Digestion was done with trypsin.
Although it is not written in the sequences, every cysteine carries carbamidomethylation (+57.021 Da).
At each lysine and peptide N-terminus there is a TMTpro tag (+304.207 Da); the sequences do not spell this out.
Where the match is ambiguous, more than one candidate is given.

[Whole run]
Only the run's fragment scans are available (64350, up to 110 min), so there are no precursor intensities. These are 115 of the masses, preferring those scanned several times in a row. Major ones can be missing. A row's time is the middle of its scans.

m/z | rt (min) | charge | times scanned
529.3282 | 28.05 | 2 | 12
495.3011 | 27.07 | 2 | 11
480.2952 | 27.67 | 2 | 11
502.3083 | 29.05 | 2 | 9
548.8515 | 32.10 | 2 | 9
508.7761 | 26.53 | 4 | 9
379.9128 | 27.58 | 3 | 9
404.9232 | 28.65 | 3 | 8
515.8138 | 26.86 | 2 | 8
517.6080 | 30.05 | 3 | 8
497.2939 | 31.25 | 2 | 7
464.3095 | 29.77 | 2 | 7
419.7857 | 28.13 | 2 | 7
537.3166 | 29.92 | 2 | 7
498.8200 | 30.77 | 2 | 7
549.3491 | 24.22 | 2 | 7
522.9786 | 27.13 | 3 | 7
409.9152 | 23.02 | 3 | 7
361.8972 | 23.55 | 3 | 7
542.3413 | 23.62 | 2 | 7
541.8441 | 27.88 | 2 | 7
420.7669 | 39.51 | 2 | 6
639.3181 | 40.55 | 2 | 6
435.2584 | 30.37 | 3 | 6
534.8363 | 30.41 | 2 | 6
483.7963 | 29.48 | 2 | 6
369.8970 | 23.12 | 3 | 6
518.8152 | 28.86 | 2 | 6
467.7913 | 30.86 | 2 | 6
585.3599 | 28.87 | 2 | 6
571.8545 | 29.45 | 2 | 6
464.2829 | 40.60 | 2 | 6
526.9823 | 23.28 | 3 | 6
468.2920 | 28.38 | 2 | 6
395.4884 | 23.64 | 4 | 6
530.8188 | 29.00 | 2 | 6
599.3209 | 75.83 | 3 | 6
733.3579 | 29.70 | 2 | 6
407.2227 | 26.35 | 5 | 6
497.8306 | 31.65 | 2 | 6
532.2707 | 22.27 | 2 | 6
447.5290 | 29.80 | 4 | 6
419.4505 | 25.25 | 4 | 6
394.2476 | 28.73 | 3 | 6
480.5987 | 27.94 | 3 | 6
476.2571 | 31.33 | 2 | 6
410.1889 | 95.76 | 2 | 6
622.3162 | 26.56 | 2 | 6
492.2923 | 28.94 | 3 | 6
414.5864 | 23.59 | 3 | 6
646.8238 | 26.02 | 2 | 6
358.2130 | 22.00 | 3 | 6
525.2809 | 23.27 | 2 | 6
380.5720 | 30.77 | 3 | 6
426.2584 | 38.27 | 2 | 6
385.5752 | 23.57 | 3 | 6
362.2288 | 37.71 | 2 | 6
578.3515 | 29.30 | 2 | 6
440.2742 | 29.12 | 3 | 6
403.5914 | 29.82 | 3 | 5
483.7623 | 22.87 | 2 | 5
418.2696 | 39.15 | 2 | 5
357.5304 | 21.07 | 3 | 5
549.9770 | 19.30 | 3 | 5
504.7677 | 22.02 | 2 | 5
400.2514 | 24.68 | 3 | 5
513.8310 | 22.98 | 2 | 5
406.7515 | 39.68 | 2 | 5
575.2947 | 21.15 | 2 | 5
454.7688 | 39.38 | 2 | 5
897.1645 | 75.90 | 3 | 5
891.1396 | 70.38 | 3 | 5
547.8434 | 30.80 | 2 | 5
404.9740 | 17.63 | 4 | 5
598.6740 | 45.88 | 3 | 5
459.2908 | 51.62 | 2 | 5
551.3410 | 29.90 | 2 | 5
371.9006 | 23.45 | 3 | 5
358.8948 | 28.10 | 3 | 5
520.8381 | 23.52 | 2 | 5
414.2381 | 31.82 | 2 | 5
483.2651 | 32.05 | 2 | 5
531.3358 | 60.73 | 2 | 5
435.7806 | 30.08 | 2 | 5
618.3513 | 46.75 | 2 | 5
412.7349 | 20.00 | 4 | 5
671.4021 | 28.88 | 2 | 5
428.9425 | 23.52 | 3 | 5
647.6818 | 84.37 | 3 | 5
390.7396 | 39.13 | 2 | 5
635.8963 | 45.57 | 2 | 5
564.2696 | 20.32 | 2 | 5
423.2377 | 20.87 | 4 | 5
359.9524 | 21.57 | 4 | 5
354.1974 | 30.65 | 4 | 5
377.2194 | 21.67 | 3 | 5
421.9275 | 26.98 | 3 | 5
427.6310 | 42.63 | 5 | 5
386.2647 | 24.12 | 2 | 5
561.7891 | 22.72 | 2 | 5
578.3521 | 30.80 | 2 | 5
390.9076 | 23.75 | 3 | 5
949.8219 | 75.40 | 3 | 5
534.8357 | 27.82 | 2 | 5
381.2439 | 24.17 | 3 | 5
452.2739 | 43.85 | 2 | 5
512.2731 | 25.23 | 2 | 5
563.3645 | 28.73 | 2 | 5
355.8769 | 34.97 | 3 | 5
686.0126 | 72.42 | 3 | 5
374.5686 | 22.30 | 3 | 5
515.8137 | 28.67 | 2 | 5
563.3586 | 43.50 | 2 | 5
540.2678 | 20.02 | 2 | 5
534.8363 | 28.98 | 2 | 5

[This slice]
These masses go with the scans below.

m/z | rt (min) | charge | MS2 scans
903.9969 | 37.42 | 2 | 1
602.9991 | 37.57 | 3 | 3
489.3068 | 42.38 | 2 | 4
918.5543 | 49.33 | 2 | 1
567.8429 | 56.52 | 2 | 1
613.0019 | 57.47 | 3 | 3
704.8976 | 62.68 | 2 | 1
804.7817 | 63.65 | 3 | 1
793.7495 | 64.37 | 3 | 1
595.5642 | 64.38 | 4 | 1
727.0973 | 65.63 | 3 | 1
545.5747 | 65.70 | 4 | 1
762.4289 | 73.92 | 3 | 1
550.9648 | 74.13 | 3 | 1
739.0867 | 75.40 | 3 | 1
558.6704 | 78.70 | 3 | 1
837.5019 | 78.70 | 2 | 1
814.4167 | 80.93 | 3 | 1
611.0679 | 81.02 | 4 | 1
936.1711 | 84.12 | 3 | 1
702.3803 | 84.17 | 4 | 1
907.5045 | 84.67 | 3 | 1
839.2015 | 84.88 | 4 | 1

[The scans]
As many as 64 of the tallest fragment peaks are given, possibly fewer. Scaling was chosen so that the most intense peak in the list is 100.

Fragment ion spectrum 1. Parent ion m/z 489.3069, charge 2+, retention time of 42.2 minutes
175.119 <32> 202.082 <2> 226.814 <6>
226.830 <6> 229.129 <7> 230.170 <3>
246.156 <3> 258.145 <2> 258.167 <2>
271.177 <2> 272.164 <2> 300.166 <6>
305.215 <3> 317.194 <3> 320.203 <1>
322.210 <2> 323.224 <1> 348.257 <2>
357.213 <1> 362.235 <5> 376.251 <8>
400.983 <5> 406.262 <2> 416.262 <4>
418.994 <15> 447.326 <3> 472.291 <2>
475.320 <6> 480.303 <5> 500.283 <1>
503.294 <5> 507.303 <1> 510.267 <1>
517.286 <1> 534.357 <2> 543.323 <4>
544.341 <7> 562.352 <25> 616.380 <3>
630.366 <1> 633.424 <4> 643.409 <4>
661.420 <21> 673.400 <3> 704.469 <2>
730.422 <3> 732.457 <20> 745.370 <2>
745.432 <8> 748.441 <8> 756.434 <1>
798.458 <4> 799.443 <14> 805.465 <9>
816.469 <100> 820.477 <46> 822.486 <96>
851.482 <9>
Best hit: GLSVAAR (very strong)
Fragment ions: 175.119 [y1]; 229.129 [y2-NH3]; 246.156 [y2]; 258.145 [SVA internal]; 300.166 [y3-NH3]; 305.215 [intact tag]; 317.194 [y3]; 362.235 [b1]; 416.262 [y4]; 447.326 [a2]; 475.320 [b2]; 480.303 [prec-H2O(2+)]; 503.294 [y5]; 534.357 [a3]; 544.341 [b3-H2O]; 562.352 [b3]; 616.380 [y6]; 633.424 [a4]; 643.409 [b4-H2O]; 661.420 [b4]; 732.457 [b5]

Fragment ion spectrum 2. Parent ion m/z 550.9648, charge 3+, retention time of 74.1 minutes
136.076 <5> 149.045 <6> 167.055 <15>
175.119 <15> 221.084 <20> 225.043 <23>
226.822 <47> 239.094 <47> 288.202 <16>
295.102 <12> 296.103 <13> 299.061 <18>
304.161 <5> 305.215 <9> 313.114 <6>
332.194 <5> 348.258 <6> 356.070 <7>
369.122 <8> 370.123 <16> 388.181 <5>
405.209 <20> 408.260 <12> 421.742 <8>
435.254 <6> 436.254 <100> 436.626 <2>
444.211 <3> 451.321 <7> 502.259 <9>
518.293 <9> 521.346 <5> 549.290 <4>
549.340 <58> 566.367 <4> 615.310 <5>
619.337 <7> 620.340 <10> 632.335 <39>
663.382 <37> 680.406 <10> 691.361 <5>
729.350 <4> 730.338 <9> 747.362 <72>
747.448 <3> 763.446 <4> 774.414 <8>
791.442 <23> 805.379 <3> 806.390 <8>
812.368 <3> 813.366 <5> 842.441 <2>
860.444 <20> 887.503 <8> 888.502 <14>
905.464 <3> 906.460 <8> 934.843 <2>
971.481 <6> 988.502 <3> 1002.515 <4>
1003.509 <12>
Best hit: MLNQLDNLTER (very strong)
Fragment ions: 175.119 [y1]; 304.161 [y2]; 305.215 [intact tag]; 388.181 [y3-NH3]; 405.209 [y3]; 408.260 [a1]; 436.254 [b1]; 444.211 [DNLT internal]; 518.293 [y4]; 521.346 [a2]; 549.340 [b2]; 615.310 [y5-NH3]; 632.335 [y5]; 663.382 [b3]; 729.350 [y6-H2O]; 730.338 [y6-NH3]; 747.362 [y6]; 763.446 [a4]; 774.414 [b4-NH3]; 791.442 [b4]; 842.441 [y7-H2O]; 860.444 [y7]; 887.503 [b5-NH3]; 971.481 [y8-NH3]; 988.502 [y8]; 1002.515 [b6-NH3]

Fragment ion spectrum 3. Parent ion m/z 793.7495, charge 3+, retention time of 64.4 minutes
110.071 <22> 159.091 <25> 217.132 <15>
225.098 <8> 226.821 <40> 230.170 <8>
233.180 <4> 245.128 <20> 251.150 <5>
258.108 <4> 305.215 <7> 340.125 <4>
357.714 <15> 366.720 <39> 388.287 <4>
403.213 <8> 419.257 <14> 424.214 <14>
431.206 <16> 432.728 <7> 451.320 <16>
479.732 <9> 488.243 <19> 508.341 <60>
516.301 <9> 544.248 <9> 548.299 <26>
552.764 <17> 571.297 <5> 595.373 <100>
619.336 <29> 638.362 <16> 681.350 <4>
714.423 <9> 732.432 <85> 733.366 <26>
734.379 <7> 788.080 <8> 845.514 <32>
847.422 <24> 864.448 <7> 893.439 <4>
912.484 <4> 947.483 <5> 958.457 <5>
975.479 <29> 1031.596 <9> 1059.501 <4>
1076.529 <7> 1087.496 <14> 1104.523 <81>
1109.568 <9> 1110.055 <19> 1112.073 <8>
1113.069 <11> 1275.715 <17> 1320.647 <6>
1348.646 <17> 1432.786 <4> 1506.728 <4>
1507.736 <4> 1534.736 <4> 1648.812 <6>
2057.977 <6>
Best hit: NEANNQEPFWLHSGK (very strong)
Fragment ions: 110.071 [imm H]; 159.091 [imm W]; 217.132 [PF-CO internal]; 225.098 [HS internal]; 245.128 [PF internal]; 251.150 [LH internal]; 258.108 [QE internal]; 305.215 [intact tag]; 357.714 [y4-H2O(2+)]; 366.720 [y4(2+)]; 419.257 [b1]; 431.206 [PFW internal]; 451.320 [y1]; 508.341 [y2]; 516.301 [y6(2+)]; 548.299 [b2]; 595.373 [y3]; 619.336 [b3]; 638.362 [y8(2+)]; 681.350 [PFWLH internal]; 714.423 [y4-H2O]; 732.432 [y4]; 788.080 [prec-NH3(3+)]; 845.514 [y5]; 847.422 [b5]; 947.483 [a6]; 958.457 [b6-NH3]; 975.479 [b6]; 1031.596 [y6]; 1076.529 [a7]; 1087.496 [b7-NH3]; 1104.523 [b7]; 1275.715 [y8]; 1320.647 [a9]; 1348.646 [b9]; 1506.728 [a10]; 1507.736 [a10 isotope]; 1534.736 [b10]

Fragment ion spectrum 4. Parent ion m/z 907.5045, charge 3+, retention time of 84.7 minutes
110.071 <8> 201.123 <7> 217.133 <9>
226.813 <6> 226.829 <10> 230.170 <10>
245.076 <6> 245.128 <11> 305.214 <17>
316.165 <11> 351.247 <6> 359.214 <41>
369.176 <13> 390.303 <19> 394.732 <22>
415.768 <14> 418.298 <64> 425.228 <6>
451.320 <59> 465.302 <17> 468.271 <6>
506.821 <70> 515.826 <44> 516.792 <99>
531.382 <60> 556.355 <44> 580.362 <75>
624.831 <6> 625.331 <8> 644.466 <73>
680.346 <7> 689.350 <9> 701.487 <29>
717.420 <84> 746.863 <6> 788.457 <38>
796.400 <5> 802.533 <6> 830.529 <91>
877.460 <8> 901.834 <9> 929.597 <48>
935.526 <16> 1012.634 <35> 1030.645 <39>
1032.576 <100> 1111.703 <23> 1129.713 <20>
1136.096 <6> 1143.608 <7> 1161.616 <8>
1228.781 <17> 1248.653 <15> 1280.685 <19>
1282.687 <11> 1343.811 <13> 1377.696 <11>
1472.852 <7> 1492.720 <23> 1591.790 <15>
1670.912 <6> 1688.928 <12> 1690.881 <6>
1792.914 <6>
Best hit: ILIGEVTVVDESEPFAHEK (very strong)
Fragment ions: 110.071 [imm H]; 201.123 [VT internal]; 217.133 [PF-CO internal]; 245.076 [DE internal]; 245.128 [PF internal]; 305.214 [intact tag]; 316.165 [PFA internal]; 359.214 [y3(2+)]; 390.303 [a1]; 394.732 [y4(2+)]; 418.298 [b1]; 451.320 [y1]; 468.271 [y5(2+)]; 516.792 [y6(2+)]; 531.382 [b2]; 580.362 [y2]; 624.831 [y8(2+)]; 625.331 [y8(2+) isotope]; 644.466 [b3]; 680.346 [y9-H2O(2+)]; 689.350 [y9(2+)]; 701.487 [b4]; 717.420 [y3]; 746.863 [y10(2+)]; 788.457 [y4]; 796.400 [y11(2+)]; 802.533 [a5]; 830.529 [b5]; 901.834 [prec-NH3(3+)]; 929.597 [b6]; 935.526 [y5]; 1012.634 [b7-H2O]; 1030.645 [b7]; 1032.576 [y6]; 1111.703 [b8-H2O]; 1129.713 [b8]; 1143.608 [y7-H2O]; 1161.616 [y7]; 1228.781 [b9]; 1248.653 [y8]; 1343.811 [b10]; 1377.696 [y9]; 1472.852 [b11]; 1492.720 [y10]; 1591.790 [y11]; 1670.912 [b13-H2O]; 1688.928 [b13]

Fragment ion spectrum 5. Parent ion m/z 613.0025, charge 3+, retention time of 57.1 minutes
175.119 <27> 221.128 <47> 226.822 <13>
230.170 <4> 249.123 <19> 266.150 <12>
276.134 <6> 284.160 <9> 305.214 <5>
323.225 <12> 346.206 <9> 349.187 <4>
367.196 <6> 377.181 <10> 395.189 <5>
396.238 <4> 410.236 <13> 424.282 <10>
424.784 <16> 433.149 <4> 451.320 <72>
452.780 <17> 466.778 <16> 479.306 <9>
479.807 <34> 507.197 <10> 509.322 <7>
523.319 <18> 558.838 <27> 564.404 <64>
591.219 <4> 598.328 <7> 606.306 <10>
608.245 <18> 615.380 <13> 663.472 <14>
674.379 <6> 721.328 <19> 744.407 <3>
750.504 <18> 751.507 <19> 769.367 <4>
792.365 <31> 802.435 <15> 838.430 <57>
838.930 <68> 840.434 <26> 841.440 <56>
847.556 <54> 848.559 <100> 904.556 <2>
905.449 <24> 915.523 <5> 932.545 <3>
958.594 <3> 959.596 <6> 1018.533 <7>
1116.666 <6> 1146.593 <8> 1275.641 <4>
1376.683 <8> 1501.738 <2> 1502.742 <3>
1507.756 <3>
Best hit: RTEQILALTGCDR (very strong)
Fragment ions: 175.119 [y1]; 305.214 [intact tag]; 346.206 [b3(2+)]; 410.236 [b4(2+)]; 433.149 [y3-NH3]; 466.778 [b5(2+)]; 507.197 [y4]; 523.319 [b6(2+)]; 558.838 [b7(2+)]; 591.219 [y5-NH3]; 608.245 [y5]; 615.380 [b8(2+)]; 674.379 [b3-NH3]; 721.328 [y6]; 792.365 [y7]; 802.435 [b4-NH3]; 904.556 [a5]; 905.449 [y8]; 915.523 [b5-NH3]; 932.545 [b5]; 1018.533 [y9]; 1116.666 [b7]; 1146.593 [y10]; 1275.641 [y11]; 1376.683 [y12]

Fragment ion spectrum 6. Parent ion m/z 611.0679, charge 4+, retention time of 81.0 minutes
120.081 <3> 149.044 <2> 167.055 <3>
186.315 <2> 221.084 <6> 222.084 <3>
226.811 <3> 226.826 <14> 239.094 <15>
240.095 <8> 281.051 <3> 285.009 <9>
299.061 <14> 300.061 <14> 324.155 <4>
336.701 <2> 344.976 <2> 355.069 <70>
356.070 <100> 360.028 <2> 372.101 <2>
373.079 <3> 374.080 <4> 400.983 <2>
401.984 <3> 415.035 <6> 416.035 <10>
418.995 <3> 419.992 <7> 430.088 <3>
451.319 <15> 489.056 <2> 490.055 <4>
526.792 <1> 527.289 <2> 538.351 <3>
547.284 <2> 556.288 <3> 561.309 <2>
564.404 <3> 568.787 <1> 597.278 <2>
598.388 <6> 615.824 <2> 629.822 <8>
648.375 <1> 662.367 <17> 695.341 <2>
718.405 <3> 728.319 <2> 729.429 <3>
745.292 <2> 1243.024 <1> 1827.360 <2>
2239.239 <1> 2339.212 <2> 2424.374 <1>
Best hit: ELDPHTNFMPPEMFK (strong)
Fragment ions: 120.081 [imm F]; 451.319 [y1]; 526.792 [y6(2+)]; 527.289 [y6(2+) isotope]; 547.284 [b7-H2O(2+)]; 556.288 [b7(2+)]; 598.388 [y2]; 629.822 [b8(2+)]; 662.367 [b3]; 695.341 [b9(2+)]; 729.429 [y3]

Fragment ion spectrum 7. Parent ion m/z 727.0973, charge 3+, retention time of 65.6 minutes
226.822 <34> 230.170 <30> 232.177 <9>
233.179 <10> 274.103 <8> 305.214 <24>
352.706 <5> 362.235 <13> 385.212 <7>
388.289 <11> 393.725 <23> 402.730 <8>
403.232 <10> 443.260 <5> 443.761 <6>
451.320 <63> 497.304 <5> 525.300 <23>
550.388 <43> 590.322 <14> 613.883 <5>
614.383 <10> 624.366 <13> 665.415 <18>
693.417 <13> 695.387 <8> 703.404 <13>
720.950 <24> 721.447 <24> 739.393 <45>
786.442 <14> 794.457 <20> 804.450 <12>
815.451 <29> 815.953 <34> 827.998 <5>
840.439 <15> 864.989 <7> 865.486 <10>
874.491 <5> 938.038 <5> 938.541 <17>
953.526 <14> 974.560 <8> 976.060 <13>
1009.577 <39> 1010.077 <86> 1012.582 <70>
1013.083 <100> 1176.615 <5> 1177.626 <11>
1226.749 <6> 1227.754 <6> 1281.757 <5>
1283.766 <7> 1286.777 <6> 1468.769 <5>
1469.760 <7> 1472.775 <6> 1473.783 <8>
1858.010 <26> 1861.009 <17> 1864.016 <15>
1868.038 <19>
Best hit: GYVDTLKEDVK (very strong)
Fragment ions: 305.214 [intact tag]; 362.235 [b1]; 451.320 [y1]; 497.304 [a2]; 525.300 [b2]; 550.388 [y2]; 613.883 [y5(2+)]; 624.366 [b3]; 665.415 [y3]; 693.417 [b7(2+)]; 720.950 [y7(2+)]; 721.447 [y7(2+) isotope]; 739.393 [b4]; 794.457 [y4]; 815.451 [b9(2+)]; 815.953 [b9(2+) isotope]; 827.998 [y9(2+)]; 840.439 [b5]; 864.989 [b10(2+)]; 865.486 [b10(2+) isotope]; 953.526 [b6]; 1226.749 [y5]; 1227.754 [y5 isotope]

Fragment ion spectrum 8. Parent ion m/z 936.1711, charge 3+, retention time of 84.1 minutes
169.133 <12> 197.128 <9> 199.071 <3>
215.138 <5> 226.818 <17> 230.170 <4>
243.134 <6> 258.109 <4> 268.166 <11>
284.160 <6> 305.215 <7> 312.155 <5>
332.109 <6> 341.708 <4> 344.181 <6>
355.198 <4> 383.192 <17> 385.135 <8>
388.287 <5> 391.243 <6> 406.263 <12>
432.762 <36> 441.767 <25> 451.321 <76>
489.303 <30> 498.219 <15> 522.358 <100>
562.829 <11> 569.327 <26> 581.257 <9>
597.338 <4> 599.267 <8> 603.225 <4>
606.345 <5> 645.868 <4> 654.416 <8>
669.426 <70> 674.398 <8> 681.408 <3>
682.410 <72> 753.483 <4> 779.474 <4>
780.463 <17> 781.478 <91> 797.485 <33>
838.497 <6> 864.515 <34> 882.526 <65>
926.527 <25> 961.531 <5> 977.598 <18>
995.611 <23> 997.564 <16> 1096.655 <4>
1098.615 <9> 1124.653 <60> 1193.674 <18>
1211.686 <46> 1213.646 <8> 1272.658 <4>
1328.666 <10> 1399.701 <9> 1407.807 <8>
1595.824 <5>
Best hit: TYLVTLESPVADDTAEQFAK (very strong)
Fragment ions: 169.133 [PV-CO internal]; 197.128 [PV internal]; 215.138 [TL internal]; 243.134 [LE internal]; 258.109 [EQ internal]; 268.166 [PVA internal]; 284.160 [SPV internal]; 305.215 [intact tag]; 332.109 [DDT internal]; 344.181 [TLE internal]; 355.198 [SPVA internal]; 383.192 [PVAD internal]; 406.263 [b1]; 451.321 [y1]; 498.219 [PVADD internal]; 522.358 [y2]; 569.327 [b2]; 599.267 [PVADDT internal]; 654.416 [a3]; 669.426 [y3]; 682.410 [b3]; 753.483 [a4]; 779.474 [y4-H2O]; 780.463 [y4-NH3]; 781.478 [b4]; 797.485 [y4]; 864.515 [b5-H2O]; 882.526 [b5]; 926.527 [y5]; 977.598 [b6-H2O]; 995.611 [b6]; 997.564 [y6]; 1096.655 [a7]; 1098.615 [y7]; 1124.653 [b7]; 1193.674 [b8-H2O]; 1211.686 [b8]; 1213.646 [y8]; 1328.666 [y9]; 1399.701 [y10]; 1407.807 [b10]; 1595.824 [y12]

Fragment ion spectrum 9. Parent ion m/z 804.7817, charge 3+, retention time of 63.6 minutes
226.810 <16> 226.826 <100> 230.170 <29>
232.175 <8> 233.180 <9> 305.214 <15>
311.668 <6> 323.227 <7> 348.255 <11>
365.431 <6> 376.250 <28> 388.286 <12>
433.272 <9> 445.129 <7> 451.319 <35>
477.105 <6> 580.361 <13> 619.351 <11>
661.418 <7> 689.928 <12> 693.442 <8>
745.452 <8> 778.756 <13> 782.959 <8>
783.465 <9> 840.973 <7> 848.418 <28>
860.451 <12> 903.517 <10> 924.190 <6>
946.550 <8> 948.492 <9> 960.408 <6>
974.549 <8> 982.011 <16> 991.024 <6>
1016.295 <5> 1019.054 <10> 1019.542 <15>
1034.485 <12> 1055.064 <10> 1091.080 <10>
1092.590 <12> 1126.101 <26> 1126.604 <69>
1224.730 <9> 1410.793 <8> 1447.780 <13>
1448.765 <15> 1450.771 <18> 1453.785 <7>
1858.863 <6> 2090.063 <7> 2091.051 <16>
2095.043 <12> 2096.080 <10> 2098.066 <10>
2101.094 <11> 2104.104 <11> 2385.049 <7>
Best hit: AGWNDADKN(-17.03)GVLEK (moderate)
Fragment ions: 305.214 [intact tag]; 348.255 [a1]; 376.250 [b1]; 433.272 [b2]; 451.319 [y1]; 580.361 [y2]; 619.351 [b3]; 689.928 [y7(2+)]; 693.442 [y3]; 782.959 [y9(2+)]; 783.465 [y9(2+) isotope]; 848.418 [b5]; 860.451 [b11(2+)]; 946.550 [y6]; 1019.054 [y13(2+)]; 1034.485 [b7]; 1448.765 [b8-H2O]

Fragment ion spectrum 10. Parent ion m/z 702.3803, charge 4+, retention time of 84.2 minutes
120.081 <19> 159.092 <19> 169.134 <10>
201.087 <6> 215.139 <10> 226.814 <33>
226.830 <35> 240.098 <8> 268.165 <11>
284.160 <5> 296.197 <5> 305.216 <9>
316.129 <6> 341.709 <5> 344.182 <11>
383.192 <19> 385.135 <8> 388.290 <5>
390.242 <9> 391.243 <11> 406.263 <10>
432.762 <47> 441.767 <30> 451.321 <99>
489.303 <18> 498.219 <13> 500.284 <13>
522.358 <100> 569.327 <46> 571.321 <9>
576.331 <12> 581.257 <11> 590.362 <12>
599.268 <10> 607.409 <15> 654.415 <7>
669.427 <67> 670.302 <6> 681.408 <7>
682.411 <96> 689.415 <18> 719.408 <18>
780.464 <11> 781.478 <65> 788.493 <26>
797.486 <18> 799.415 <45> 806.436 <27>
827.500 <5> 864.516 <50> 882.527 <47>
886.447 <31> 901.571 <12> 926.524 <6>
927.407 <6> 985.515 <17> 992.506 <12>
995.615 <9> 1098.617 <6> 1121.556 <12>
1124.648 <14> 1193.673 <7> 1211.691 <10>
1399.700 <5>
Same neutral mass as scan 8, in a different charge state and at about the same time. Shared peaks include scan 8's b8, y1, y2, y3, y4, y5, y7 and y10.
Best hit: TYLVTLESPVADDTAEQFAK (very strong)
Fragment ions: 120.081 [imm F]; 201.087 [AE internal]; 215.139 [TL internal]; 268.165 [PVA internal]; 284.160 [SPV internal]; 305.216 [intact tag]; 344.182 [TLE internal]; 383.192 [PVAD internal]; 406.263 [b1]; 451.321 [y1]; 498.219 [PVADD internal]; 522.358 [y2]; 569.327 [b2]; 599.268 [PVADDT internal]; 654.415 [a3]; 669.427 [y3]; 682.411 [b3]; 780.464 [y4-NH3]; 781.478 [b4]; 797.486 [y4]; 864.516 [b5-H2O]; 882.527 [b5]; 926.524 [y5]; 995.615 [b6]; 1098.617 [y7]; 1124.648 [b7]; 1193.673 [b8-H2O]; 1211.691 [b8]; 1399.700 [y10]
Looks chimeric with: WVESWEVSPMAPVER (3+, m/z 702.69): 500.284 [y4]; 571.321 [y5]; 590.362 [b2]; 719.408 [b3]; 799.415 [y7]; 806.436 [b4]; 886.447 [y8]; 985.515 [y9]; 1121.556 [b6]

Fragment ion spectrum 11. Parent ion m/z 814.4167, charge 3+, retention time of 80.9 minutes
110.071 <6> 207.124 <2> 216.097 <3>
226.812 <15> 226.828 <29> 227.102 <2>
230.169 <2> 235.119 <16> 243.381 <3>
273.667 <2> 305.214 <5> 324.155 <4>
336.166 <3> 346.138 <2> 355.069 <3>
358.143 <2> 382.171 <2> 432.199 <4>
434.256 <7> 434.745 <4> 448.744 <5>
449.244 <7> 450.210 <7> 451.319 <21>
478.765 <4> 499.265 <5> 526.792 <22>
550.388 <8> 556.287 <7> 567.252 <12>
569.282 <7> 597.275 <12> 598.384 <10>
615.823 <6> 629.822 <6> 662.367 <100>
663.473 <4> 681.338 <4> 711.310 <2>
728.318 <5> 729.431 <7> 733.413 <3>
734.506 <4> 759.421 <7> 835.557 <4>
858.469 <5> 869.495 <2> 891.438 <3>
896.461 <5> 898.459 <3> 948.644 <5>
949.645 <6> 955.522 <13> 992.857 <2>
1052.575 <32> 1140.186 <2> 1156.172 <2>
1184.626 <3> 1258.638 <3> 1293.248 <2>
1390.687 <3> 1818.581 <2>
Same neutral mass as scan 6, at another charge and at about the same time. Recurring here: that scan's b3, b7(2+), b8(2+), y1, y2, y3 and y6(2+).
Best hit: ELDPHTNFMPPEMFK (very strong)
Fragment ions: 110.071 [imm H]; 207.124 [PH-CO internal]; 216.097 [TN internal]; 227.102 [PE internal]; 235.119 [PH internal]; 305.214 [intact tag]; 324.155 [PPE internal]; 336.166 [PHT internal]; 358.143 [PEM internal]; 434.256 [b1]; 448.744 [b5(2+)]; 450.210 [PHTN internal]; 451.319 [y1]; 499.265 [b6(2+)]; 526.792 [y6(2+)]; 556.287 [b7(2+)]; 597.275 [PHTNF internal]; 598.384 [y2]; 629.822 [b8(2+)]; 662.367 [b3]; 728.318 [PHTNFM internal]; 729.431 [y3]; 759.421 [b4]; 858.469 [y4]; 955.522 [y5]; 1052.575 [y6]; 1258.638 [b8]

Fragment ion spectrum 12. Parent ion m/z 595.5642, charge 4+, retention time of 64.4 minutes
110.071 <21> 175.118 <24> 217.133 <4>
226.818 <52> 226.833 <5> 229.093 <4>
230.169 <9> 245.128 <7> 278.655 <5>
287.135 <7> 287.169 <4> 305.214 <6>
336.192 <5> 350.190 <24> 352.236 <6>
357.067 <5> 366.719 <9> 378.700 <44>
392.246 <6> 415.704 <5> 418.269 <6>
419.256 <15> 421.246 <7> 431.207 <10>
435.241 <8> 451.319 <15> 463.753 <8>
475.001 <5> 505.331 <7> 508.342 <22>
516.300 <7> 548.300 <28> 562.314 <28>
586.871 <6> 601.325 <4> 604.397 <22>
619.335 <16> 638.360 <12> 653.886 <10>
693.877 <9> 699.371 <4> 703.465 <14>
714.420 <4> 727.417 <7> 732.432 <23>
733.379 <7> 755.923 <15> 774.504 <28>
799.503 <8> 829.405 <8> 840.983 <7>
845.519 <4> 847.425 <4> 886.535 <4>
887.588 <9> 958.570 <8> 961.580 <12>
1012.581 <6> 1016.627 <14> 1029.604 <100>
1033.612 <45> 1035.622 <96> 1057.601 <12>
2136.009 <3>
Same neutral mass as scan 3, at another charge and at about the same time. The peaks in common include scan 3's b5, y1, y2, y4, y4(2+), y5, y6(2+) and y8(2+).
Best hit: NEANNQEPFWLHSGK (very strong)
Fragment ions: 110.071 [imm H]; 305.214 [intact tag]; 366.719 [y4(2+)]; 419.256 [b1]; 431.207 [PFW internal]; 451.319 [y1]; 508.342 [y2]; 516.300 [y6(2+)]; 548.300 [b2]; 601.325 [b3-H2O]; 619.335 [b3]; 638.360 [y8(2+)]; 693.877 [y9-H2O(2+)]; 714.420 [y4-H2O]; 732.432 [y4]; 733.379 [b4]; 829.405 [b5-H2O]; 845.519 [y5]; 847.425 [b5]
Looks chimeric with: SIVVAIER (2+, m/z 595.87): 175.118 [y1]; 505.331 [b2]; 604.397 [b3]; 703.465 [b4]; 774.504 [b5]; 799.503 [y7]; 887.588 [b6]; 1016.627 [b7]

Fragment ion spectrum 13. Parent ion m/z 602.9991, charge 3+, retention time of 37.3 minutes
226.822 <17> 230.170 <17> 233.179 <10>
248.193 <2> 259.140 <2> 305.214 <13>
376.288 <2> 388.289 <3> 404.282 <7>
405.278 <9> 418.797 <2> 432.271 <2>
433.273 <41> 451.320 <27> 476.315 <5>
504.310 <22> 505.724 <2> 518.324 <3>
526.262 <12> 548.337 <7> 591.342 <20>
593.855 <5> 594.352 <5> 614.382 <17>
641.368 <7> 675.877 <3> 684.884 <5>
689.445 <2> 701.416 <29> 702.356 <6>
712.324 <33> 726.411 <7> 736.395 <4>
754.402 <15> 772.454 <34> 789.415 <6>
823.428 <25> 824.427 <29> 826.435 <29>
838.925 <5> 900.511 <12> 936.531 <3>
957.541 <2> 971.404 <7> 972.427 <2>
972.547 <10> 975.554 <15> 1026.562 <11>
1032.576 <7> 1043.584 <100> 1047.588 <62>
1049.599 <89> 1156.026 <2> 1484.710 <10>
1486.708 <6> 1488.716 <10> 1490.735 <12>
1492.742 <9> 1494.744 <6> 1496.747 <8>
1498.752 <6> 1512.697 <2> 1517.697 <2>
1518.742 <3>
Best hit: VKGSDGESYTR (strong)
Fragment ions: 259.140 [y2-NH3]; 305.214 [intact tag]; 376.288 [a1]; 404.282 [b1]; 418.797 [b2(2+)]; 526.262 [y4]; 548.337 [b5(2+)]; 641.368 [b7(2+)]; 675.877 [b8-H2O(2+)]; 684.884 [b8(2+)]; 702.356 [y10(2+)]; 712.324 [y6]; 971.404 [y9]

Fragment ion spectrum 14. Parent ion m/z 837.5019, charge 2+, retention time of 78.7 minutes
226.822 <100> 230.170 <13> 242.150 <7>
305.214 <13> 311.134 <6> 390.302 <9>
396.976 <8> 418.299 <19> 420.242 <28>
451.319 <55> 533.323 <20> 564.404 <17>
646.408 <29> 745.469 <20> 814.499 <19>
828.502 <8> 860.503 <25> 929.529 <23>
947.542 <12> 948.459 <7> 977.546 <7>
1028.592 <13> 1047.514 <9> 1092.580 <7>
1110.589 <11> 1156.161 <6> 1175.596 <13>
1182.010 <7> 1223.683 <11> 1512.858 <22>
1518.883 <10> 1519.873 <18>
Best hit: DLIVDSYIK (very strong)
Fragment ions: 305.214 [intact tag]; 420.242 [b1]; 451.319 [y1]; 533.323 [b2]; 564.404 [y2]; 646.408 [b3]; 745.469 [b4]; 814.499 [y4]; 828.502 [prec-H2O(2+)]; 860.503 [b5]; 929.529 [y5]; 947.542 [b6]; 1028.592 [y6]; 1092.580 [b7-H2O]; 1110.589 [b7]; 1223.683 [b8]

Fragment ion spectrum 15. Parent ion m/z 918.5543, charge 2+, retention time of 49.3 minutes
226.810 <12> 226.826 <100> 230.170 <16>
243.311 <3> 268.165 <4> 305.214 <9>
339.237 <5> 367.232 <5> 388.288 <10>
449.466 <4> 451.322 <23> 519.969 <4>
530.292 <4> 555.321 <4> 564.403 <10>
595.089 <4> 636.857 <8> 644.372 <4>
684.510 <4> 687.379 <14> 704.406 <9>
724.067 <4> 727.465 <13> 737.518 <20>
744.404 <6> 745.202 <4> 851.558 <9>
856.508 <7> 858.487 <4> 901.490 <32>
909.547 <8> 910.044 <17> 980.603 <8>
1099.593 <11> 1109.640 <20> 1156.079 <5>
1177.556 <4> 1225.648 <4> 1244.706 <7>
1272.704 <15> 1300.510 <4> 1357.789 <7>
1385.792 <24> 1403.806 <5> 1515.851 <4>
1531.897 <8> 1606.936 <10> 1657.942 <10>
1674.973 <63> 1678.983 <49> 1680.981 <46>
Best hit: KNEEYLK (very strong)
Fragment ions: 305.214 [intact tag]; 451.322 [y1]; 555.321 [b4(2+)]; 564.403 [y2]; 636.857 [b5(2+)]; 727.465 [y3]; 737.518 [b1]; 851.558 [b2]; 856.508 [y4]; 909.547 [prec-H2O(2+)]; 910.044 [prec-NH3(2+)]; 980.603 [b3]; 1099.593 [y6]; 1109.640 [b4]; 1244.706 [a5]; 1272.704 [b5]; 1357.789 [a6]; 1385.792 [b6]

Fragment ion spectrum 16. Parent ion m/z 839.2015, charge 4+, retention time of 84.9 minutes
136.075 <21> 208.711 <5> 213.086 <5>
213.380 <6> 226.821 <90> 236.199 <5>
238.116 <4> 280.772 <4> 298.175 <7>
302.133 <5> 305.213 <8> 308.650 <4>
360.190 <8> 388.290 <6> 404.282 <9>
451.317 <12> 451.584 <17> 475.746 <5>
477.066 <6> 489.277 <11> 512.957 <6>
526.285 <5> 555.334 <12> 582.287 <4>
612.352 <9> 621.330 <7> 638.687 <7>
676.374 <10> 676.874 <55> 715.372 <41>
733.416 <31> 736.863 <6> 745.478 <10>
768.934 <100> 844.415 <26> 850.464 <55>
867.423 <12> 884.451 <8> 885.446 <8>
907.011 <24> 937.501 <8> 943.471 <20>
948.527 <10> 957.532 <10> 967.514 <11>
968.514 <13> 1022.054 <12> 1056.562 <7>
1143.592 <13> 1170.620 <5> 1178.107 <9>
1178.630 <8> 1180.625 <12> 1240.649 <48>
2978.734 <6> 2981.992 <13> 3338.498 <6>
Best hit: AWDKNELAYITEAPSLVEPENVTR (very strong)
Fragment ions: 136.075 [imm Y]; 298.175 [PSL internal]; 302.133 [TEA internal]; 305.213 [intact tag]; 489.277 [y4]; 526.285 [PSLVE internal]; 555.334 [b4(2+)]; 612.352 [b5(2+)]; 676.874 [b6(2+)]; 715.372 [y6]; 733.416 [b7(2+)]; 768.934 [b8(2+)]; 844.415 [y7]; 850.464 [b9(2+)]; 907.011 [b10(2+)]; 948.527 [b11-H2O(2+)]; 957.532 [b11(2+)]; 1022.054 [b12(2+)]; 1056.562 [y9]; 1143.592 [y10]; 1240.649 [y11]

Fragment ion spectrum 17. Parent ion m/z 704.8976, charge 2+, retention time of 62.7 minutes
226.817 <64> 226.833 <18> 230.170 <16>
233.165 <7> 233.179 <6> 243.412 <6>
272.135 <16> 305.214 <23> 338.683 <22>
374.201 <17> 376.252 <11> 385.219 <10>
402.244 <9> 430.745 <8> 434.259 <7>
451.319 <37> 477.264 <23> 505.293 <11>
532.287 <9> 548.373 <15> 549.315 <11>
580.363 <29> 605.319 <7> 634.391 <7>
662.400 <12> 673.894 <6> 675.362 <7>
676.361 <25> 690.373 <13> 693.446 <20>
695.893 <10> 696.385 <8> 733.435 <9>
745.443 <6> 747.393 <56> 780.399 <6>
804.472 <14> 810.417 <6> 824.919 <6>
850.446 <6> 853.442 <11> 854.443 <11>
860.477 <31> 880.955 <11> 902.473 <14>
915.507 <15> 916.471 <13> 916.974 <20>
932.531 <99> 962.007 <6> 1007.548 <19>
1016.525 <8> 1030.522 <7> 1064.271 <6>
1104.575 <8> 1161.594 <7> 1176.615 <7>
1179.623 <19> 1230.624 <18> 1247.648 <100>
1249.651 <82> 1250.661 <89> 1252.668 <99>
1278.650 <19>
Best hit: GDQAALFLNR (very strong)
Fragment ions: 272.135 [y2-NH3]; 305.214 [intact tag]; 385.219 [y3-NH3]; 402.244 [y3]; 477.264 [b2]; 532.287 [y4-NH3]; 549.315 [y4]; 605.319 [b3]; 662.400 [y5]; 676.361 [b4]; 695.893 [prec-H2O(2+)]; 696.385 [prec-NH3(2+)]; 733.435 [y6]; 747.393 [b5]; 804.472 [y7]; 860.477 [b6]; 915.507 [y8-NH3]; 932.531 [y8]; 1007.548 [b7]; 1030.522 [y9-NH3]

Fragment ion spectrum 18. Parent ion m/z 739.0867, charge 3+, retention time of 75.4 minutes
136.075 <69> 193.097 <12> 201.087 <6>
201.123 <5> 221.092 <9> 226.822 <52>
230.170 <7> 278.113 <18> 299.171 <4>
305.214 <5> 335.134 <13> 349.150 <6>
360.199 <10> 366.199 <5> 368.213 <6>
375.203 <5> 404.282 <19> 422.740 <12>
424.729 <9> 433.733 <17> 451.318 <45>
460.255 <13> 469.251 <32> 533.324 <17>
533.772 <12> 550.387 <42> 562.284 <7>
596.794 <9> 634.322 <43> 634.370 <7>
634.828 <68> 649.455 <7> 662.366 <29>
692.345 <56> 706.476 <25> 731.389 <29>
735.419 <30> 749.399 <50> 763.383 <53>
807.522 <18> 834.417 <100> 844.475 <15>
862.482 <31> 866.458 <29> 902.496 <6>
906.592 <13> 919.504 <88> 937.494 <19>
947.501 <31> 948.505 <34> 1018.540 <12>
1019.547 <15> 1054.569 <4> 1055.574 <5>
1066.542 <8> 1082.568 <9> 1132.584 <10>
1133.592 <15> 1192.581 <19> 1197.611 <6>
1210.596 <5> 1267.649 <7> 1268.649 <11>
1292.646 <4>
Best hit: TLDTMAEGSVVTGVVK (very strong)
Fragment ions: 305.214 [intact tag]; 451.318 [y1]; 550.387 [y2]; 634.370 [b3]; 649.455 [y3]; 706.476 [y4]; 735.419 [b4]; 807.522 [y5]; 866.458 [b5]; 906.592 [y6]; 937.494 [b6]; 1066.542 [b7]; 1192.581 [b9-H2O]; 1210.596 [b9]

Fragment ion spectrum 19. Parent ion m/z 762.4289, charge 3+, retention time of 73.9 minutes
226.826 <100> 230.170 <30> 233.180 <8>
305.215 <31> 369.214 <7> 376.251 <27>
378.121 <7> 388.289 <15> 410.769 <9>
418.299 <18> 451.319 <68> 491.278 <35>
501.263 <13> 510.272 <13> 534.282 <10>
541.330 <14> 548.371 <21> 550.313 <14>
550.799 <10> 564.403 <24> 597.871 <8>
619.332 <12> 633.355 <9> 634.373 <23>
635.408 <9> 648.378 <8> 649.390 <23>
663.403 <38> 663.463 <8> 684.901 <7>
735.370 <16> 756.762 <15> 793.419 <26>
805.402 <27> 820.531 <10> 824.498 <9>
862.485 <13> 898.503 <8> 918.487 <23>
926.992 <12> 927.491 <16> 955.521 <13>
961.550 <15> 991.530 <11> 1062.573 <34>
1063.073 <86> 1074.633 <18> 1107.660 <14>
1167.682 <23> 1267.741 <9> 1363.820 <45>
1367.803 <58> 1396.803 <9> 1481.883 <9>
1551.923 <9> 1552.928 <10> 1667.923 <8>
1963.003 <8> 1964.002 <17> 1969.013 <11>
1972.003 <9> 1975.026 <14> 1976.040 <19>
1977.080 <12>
Best hit: ADQDAITVFAENVRK (very strong)
Fragment ions: 305.215 [intact tag]; 376.251 [b1]; 410.769 [y4(2+)]; 451.319 [y1]; 491.278 [b2]; 619.332 [b3]; 756.762 [prec-NH3(3+)]; 805.402 [b5]; 820.531 [y4]; 918.487 [b6]; 955.521 [y14(2+)]; 1167.682 [y7]; 1367.803 [y9]; 1551.923 [y11]; 1552.928 [y11 isotope]

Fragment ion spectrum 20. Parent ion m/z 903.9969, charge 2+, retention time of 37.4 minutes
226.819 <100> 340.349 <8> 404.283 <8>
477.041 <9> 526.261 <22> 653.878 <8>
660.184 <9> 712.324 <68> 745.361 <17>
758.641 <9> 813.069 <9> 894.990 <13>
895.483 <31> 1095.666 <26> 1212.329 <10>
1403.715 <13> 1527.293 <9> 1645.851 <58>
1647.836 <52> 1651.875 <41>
The same neutral mass as scan 13, at another charge and at about the same time. Recurring here: scan 13's b1, y4 and y6.
Best hit: VKGSDGESYTR (strong)
Fragment ions: 404.283 [b1]; 526.261 [y4]; 712.324 [y6]; 894.990 [prec-H2O(2+)]; 895.483 [prec-NH3(2+)]; 1095.666 [b5]; 1403.715 [y10]

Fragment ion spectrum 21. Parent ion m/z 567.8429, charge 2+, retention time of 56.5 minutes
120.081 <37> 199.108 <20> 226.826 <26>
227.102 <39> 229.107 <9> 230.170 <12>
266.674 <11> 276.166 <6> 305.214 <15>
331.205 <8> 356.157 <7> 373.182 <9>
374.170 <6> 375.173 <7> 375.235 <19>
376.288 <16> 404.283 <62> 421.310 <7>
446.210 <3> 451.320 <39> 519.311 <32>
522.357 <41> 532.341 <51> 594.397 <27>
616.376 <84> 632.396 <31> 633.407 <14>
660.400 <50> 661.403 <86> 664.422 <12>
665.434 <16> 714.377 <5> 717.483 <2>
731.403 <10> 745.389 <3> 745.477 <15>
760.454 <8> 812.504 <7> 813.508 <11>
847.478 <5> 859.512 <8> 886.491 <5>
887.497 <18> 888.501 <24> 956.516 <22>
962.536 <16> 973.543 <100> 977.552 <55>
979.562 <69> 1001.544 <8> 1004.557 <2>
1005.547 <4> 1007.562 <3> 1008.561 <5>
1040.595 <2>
Best hit: VDLINTR (strong)
Fragment ions: 276.166 [y2]; 305.214 [intact tag]; 373.182 [y3-NH3]; 376.288 [a1]; 404.283 [b1]; 519.311 [b2]; 616.376 [y5]; 632.396 [b3]; 714.377 [y6-NH3]; 717.483 [a4]; 731.403 [y6]; 745.477 [b4]; 859.512 [b5]

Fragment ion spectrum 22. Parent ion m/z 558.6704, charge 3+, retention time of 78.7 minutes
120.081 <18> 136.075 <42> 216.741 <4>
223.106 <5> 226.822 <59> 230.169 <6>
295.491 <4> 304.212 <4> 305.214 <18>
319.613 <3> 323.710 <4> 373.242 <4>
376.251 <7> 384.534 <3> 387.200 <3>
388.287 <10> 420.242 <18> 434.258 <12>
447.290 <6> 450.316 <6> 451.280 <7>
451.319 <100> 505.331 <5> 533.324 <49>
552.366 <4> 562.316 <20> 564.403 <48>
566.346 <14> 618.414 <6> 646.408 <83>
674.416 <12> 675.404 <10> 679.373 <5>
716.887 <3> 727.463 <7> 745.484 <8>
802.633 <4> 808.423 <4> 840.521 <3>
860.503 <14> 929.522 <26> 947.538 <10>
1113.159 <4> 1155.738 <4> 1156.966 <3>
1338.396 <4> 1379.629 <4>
Same neutral mass as scan 14, in a different charge state and at about the same time. Shared peaks include that scan's b2, b3, b4, b5, b6, y1, y2 and y5.
Best hit: DLIVDSYIK (very strong)
Fragment ions: 136.075 [imm Y]; 305.214 [intact tag]; 420.242 [b1]; 451.319 [y1]; 505.331 [a2]; 533.324 [b2]; 564.403 [y2]; 618.414 [a3]; 646.408 [b3]; 727.463 [y3]; 745.484 [b4]; 860.503 [b5]; 929.522 [y5]; 947.538 [b6]

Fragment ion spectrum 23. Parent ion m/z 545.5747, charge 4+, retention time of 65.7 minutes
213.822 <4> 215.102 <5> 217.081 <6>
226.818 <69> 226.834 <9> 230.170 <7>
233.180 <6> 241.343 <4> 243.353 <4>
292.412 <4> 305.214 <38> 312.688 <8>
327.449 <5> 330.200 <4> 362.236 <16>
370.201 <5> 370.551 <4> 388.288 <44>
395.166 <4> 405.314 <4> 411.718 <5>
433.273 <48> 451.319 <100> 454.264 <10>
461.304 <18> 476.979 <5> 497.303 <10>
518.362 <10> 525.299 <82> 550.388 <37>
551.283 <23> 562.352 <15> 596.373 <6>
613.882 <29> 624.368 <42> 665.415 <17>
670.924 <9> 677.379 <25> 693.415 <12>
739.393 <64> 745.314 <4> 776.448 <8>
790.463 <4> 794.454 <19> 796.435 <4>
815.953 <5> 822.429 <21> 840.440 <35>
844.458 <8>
Same neutral mass as scan 7, at another charge and at about the same time. The peaks in common include that scan's b4, b5, b7(2+), y1, y2, y3, y4 and y5(2+).
Best hit: GYVDTLKEDVK (very strong)
Fragment ions: 215.102 [VD internal]; 217.081 [DT internal]; 305.214 [intact tag]; 362.236 [b1]; 451.319 [y1]; 497.303 [a2]; 525.299 [b2]; 550.388 [y2]; 562.352 [KE internal]; 596.373 [a3]; 613.882 [y5(2+)]; 624.368 [b3]; 665.415 [y3]; 677.379 [KED internal]; 693.415 [b7(2+)]; 739.393 [b4]; 776.448 [y4-H2O]; 790.463 [LKED internal]; 794.454 [y4]; 822.429 [b5-H2O]; 840.440 [b5]

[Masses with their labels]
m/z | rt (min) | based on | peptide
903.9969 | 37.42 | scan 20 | VKGSDGESYTR
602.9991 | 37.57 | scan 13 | VKGSDGESYTR
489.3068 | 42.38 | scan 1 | GLSVAAR
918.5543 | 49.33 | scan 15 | KNEEYLK
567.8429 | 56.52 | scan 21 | VDLINTR
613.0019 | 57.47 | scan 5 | RTEQILALTGCDR
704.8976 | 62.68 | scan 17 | GDQAALFLNR
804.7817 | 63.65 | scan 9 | AGWNDADKN(-17.03)GVLEK (uncertain)
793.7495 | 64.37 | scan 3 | NEANNQEPFWLHSGK
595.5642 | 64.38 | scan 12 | NEANNQEPFWLHSGK
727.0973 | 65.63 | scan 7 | GYVDTLKEDVK
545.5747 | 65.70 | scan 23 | GYVDTLKEDVK
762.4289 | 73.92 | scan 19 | ADQDAITVFAENVRK
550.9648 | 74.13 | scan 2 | MLNQLDNLTER
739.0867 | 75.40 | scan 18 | TLDTMAEGSVVTGVVK
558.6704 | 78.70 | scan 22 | DLIVDSYIK
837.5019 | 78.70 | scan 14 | DLIVDSYIK
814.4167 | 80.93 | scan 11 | ELDPHTNFMPPEMFK
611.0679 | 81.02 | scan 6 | ELDPHTNFMPPEMFK
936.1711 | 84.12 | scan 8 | TYLVTLESPVADDTAEQFAK
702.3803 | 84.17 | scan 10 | TYLVTLESPVADDTAEQFAK
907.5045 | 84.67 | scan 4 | ILIGEVTVVDESEPFAHEK
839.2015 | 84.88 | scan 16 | AWDKNELAYITEAPSLVEPENVTR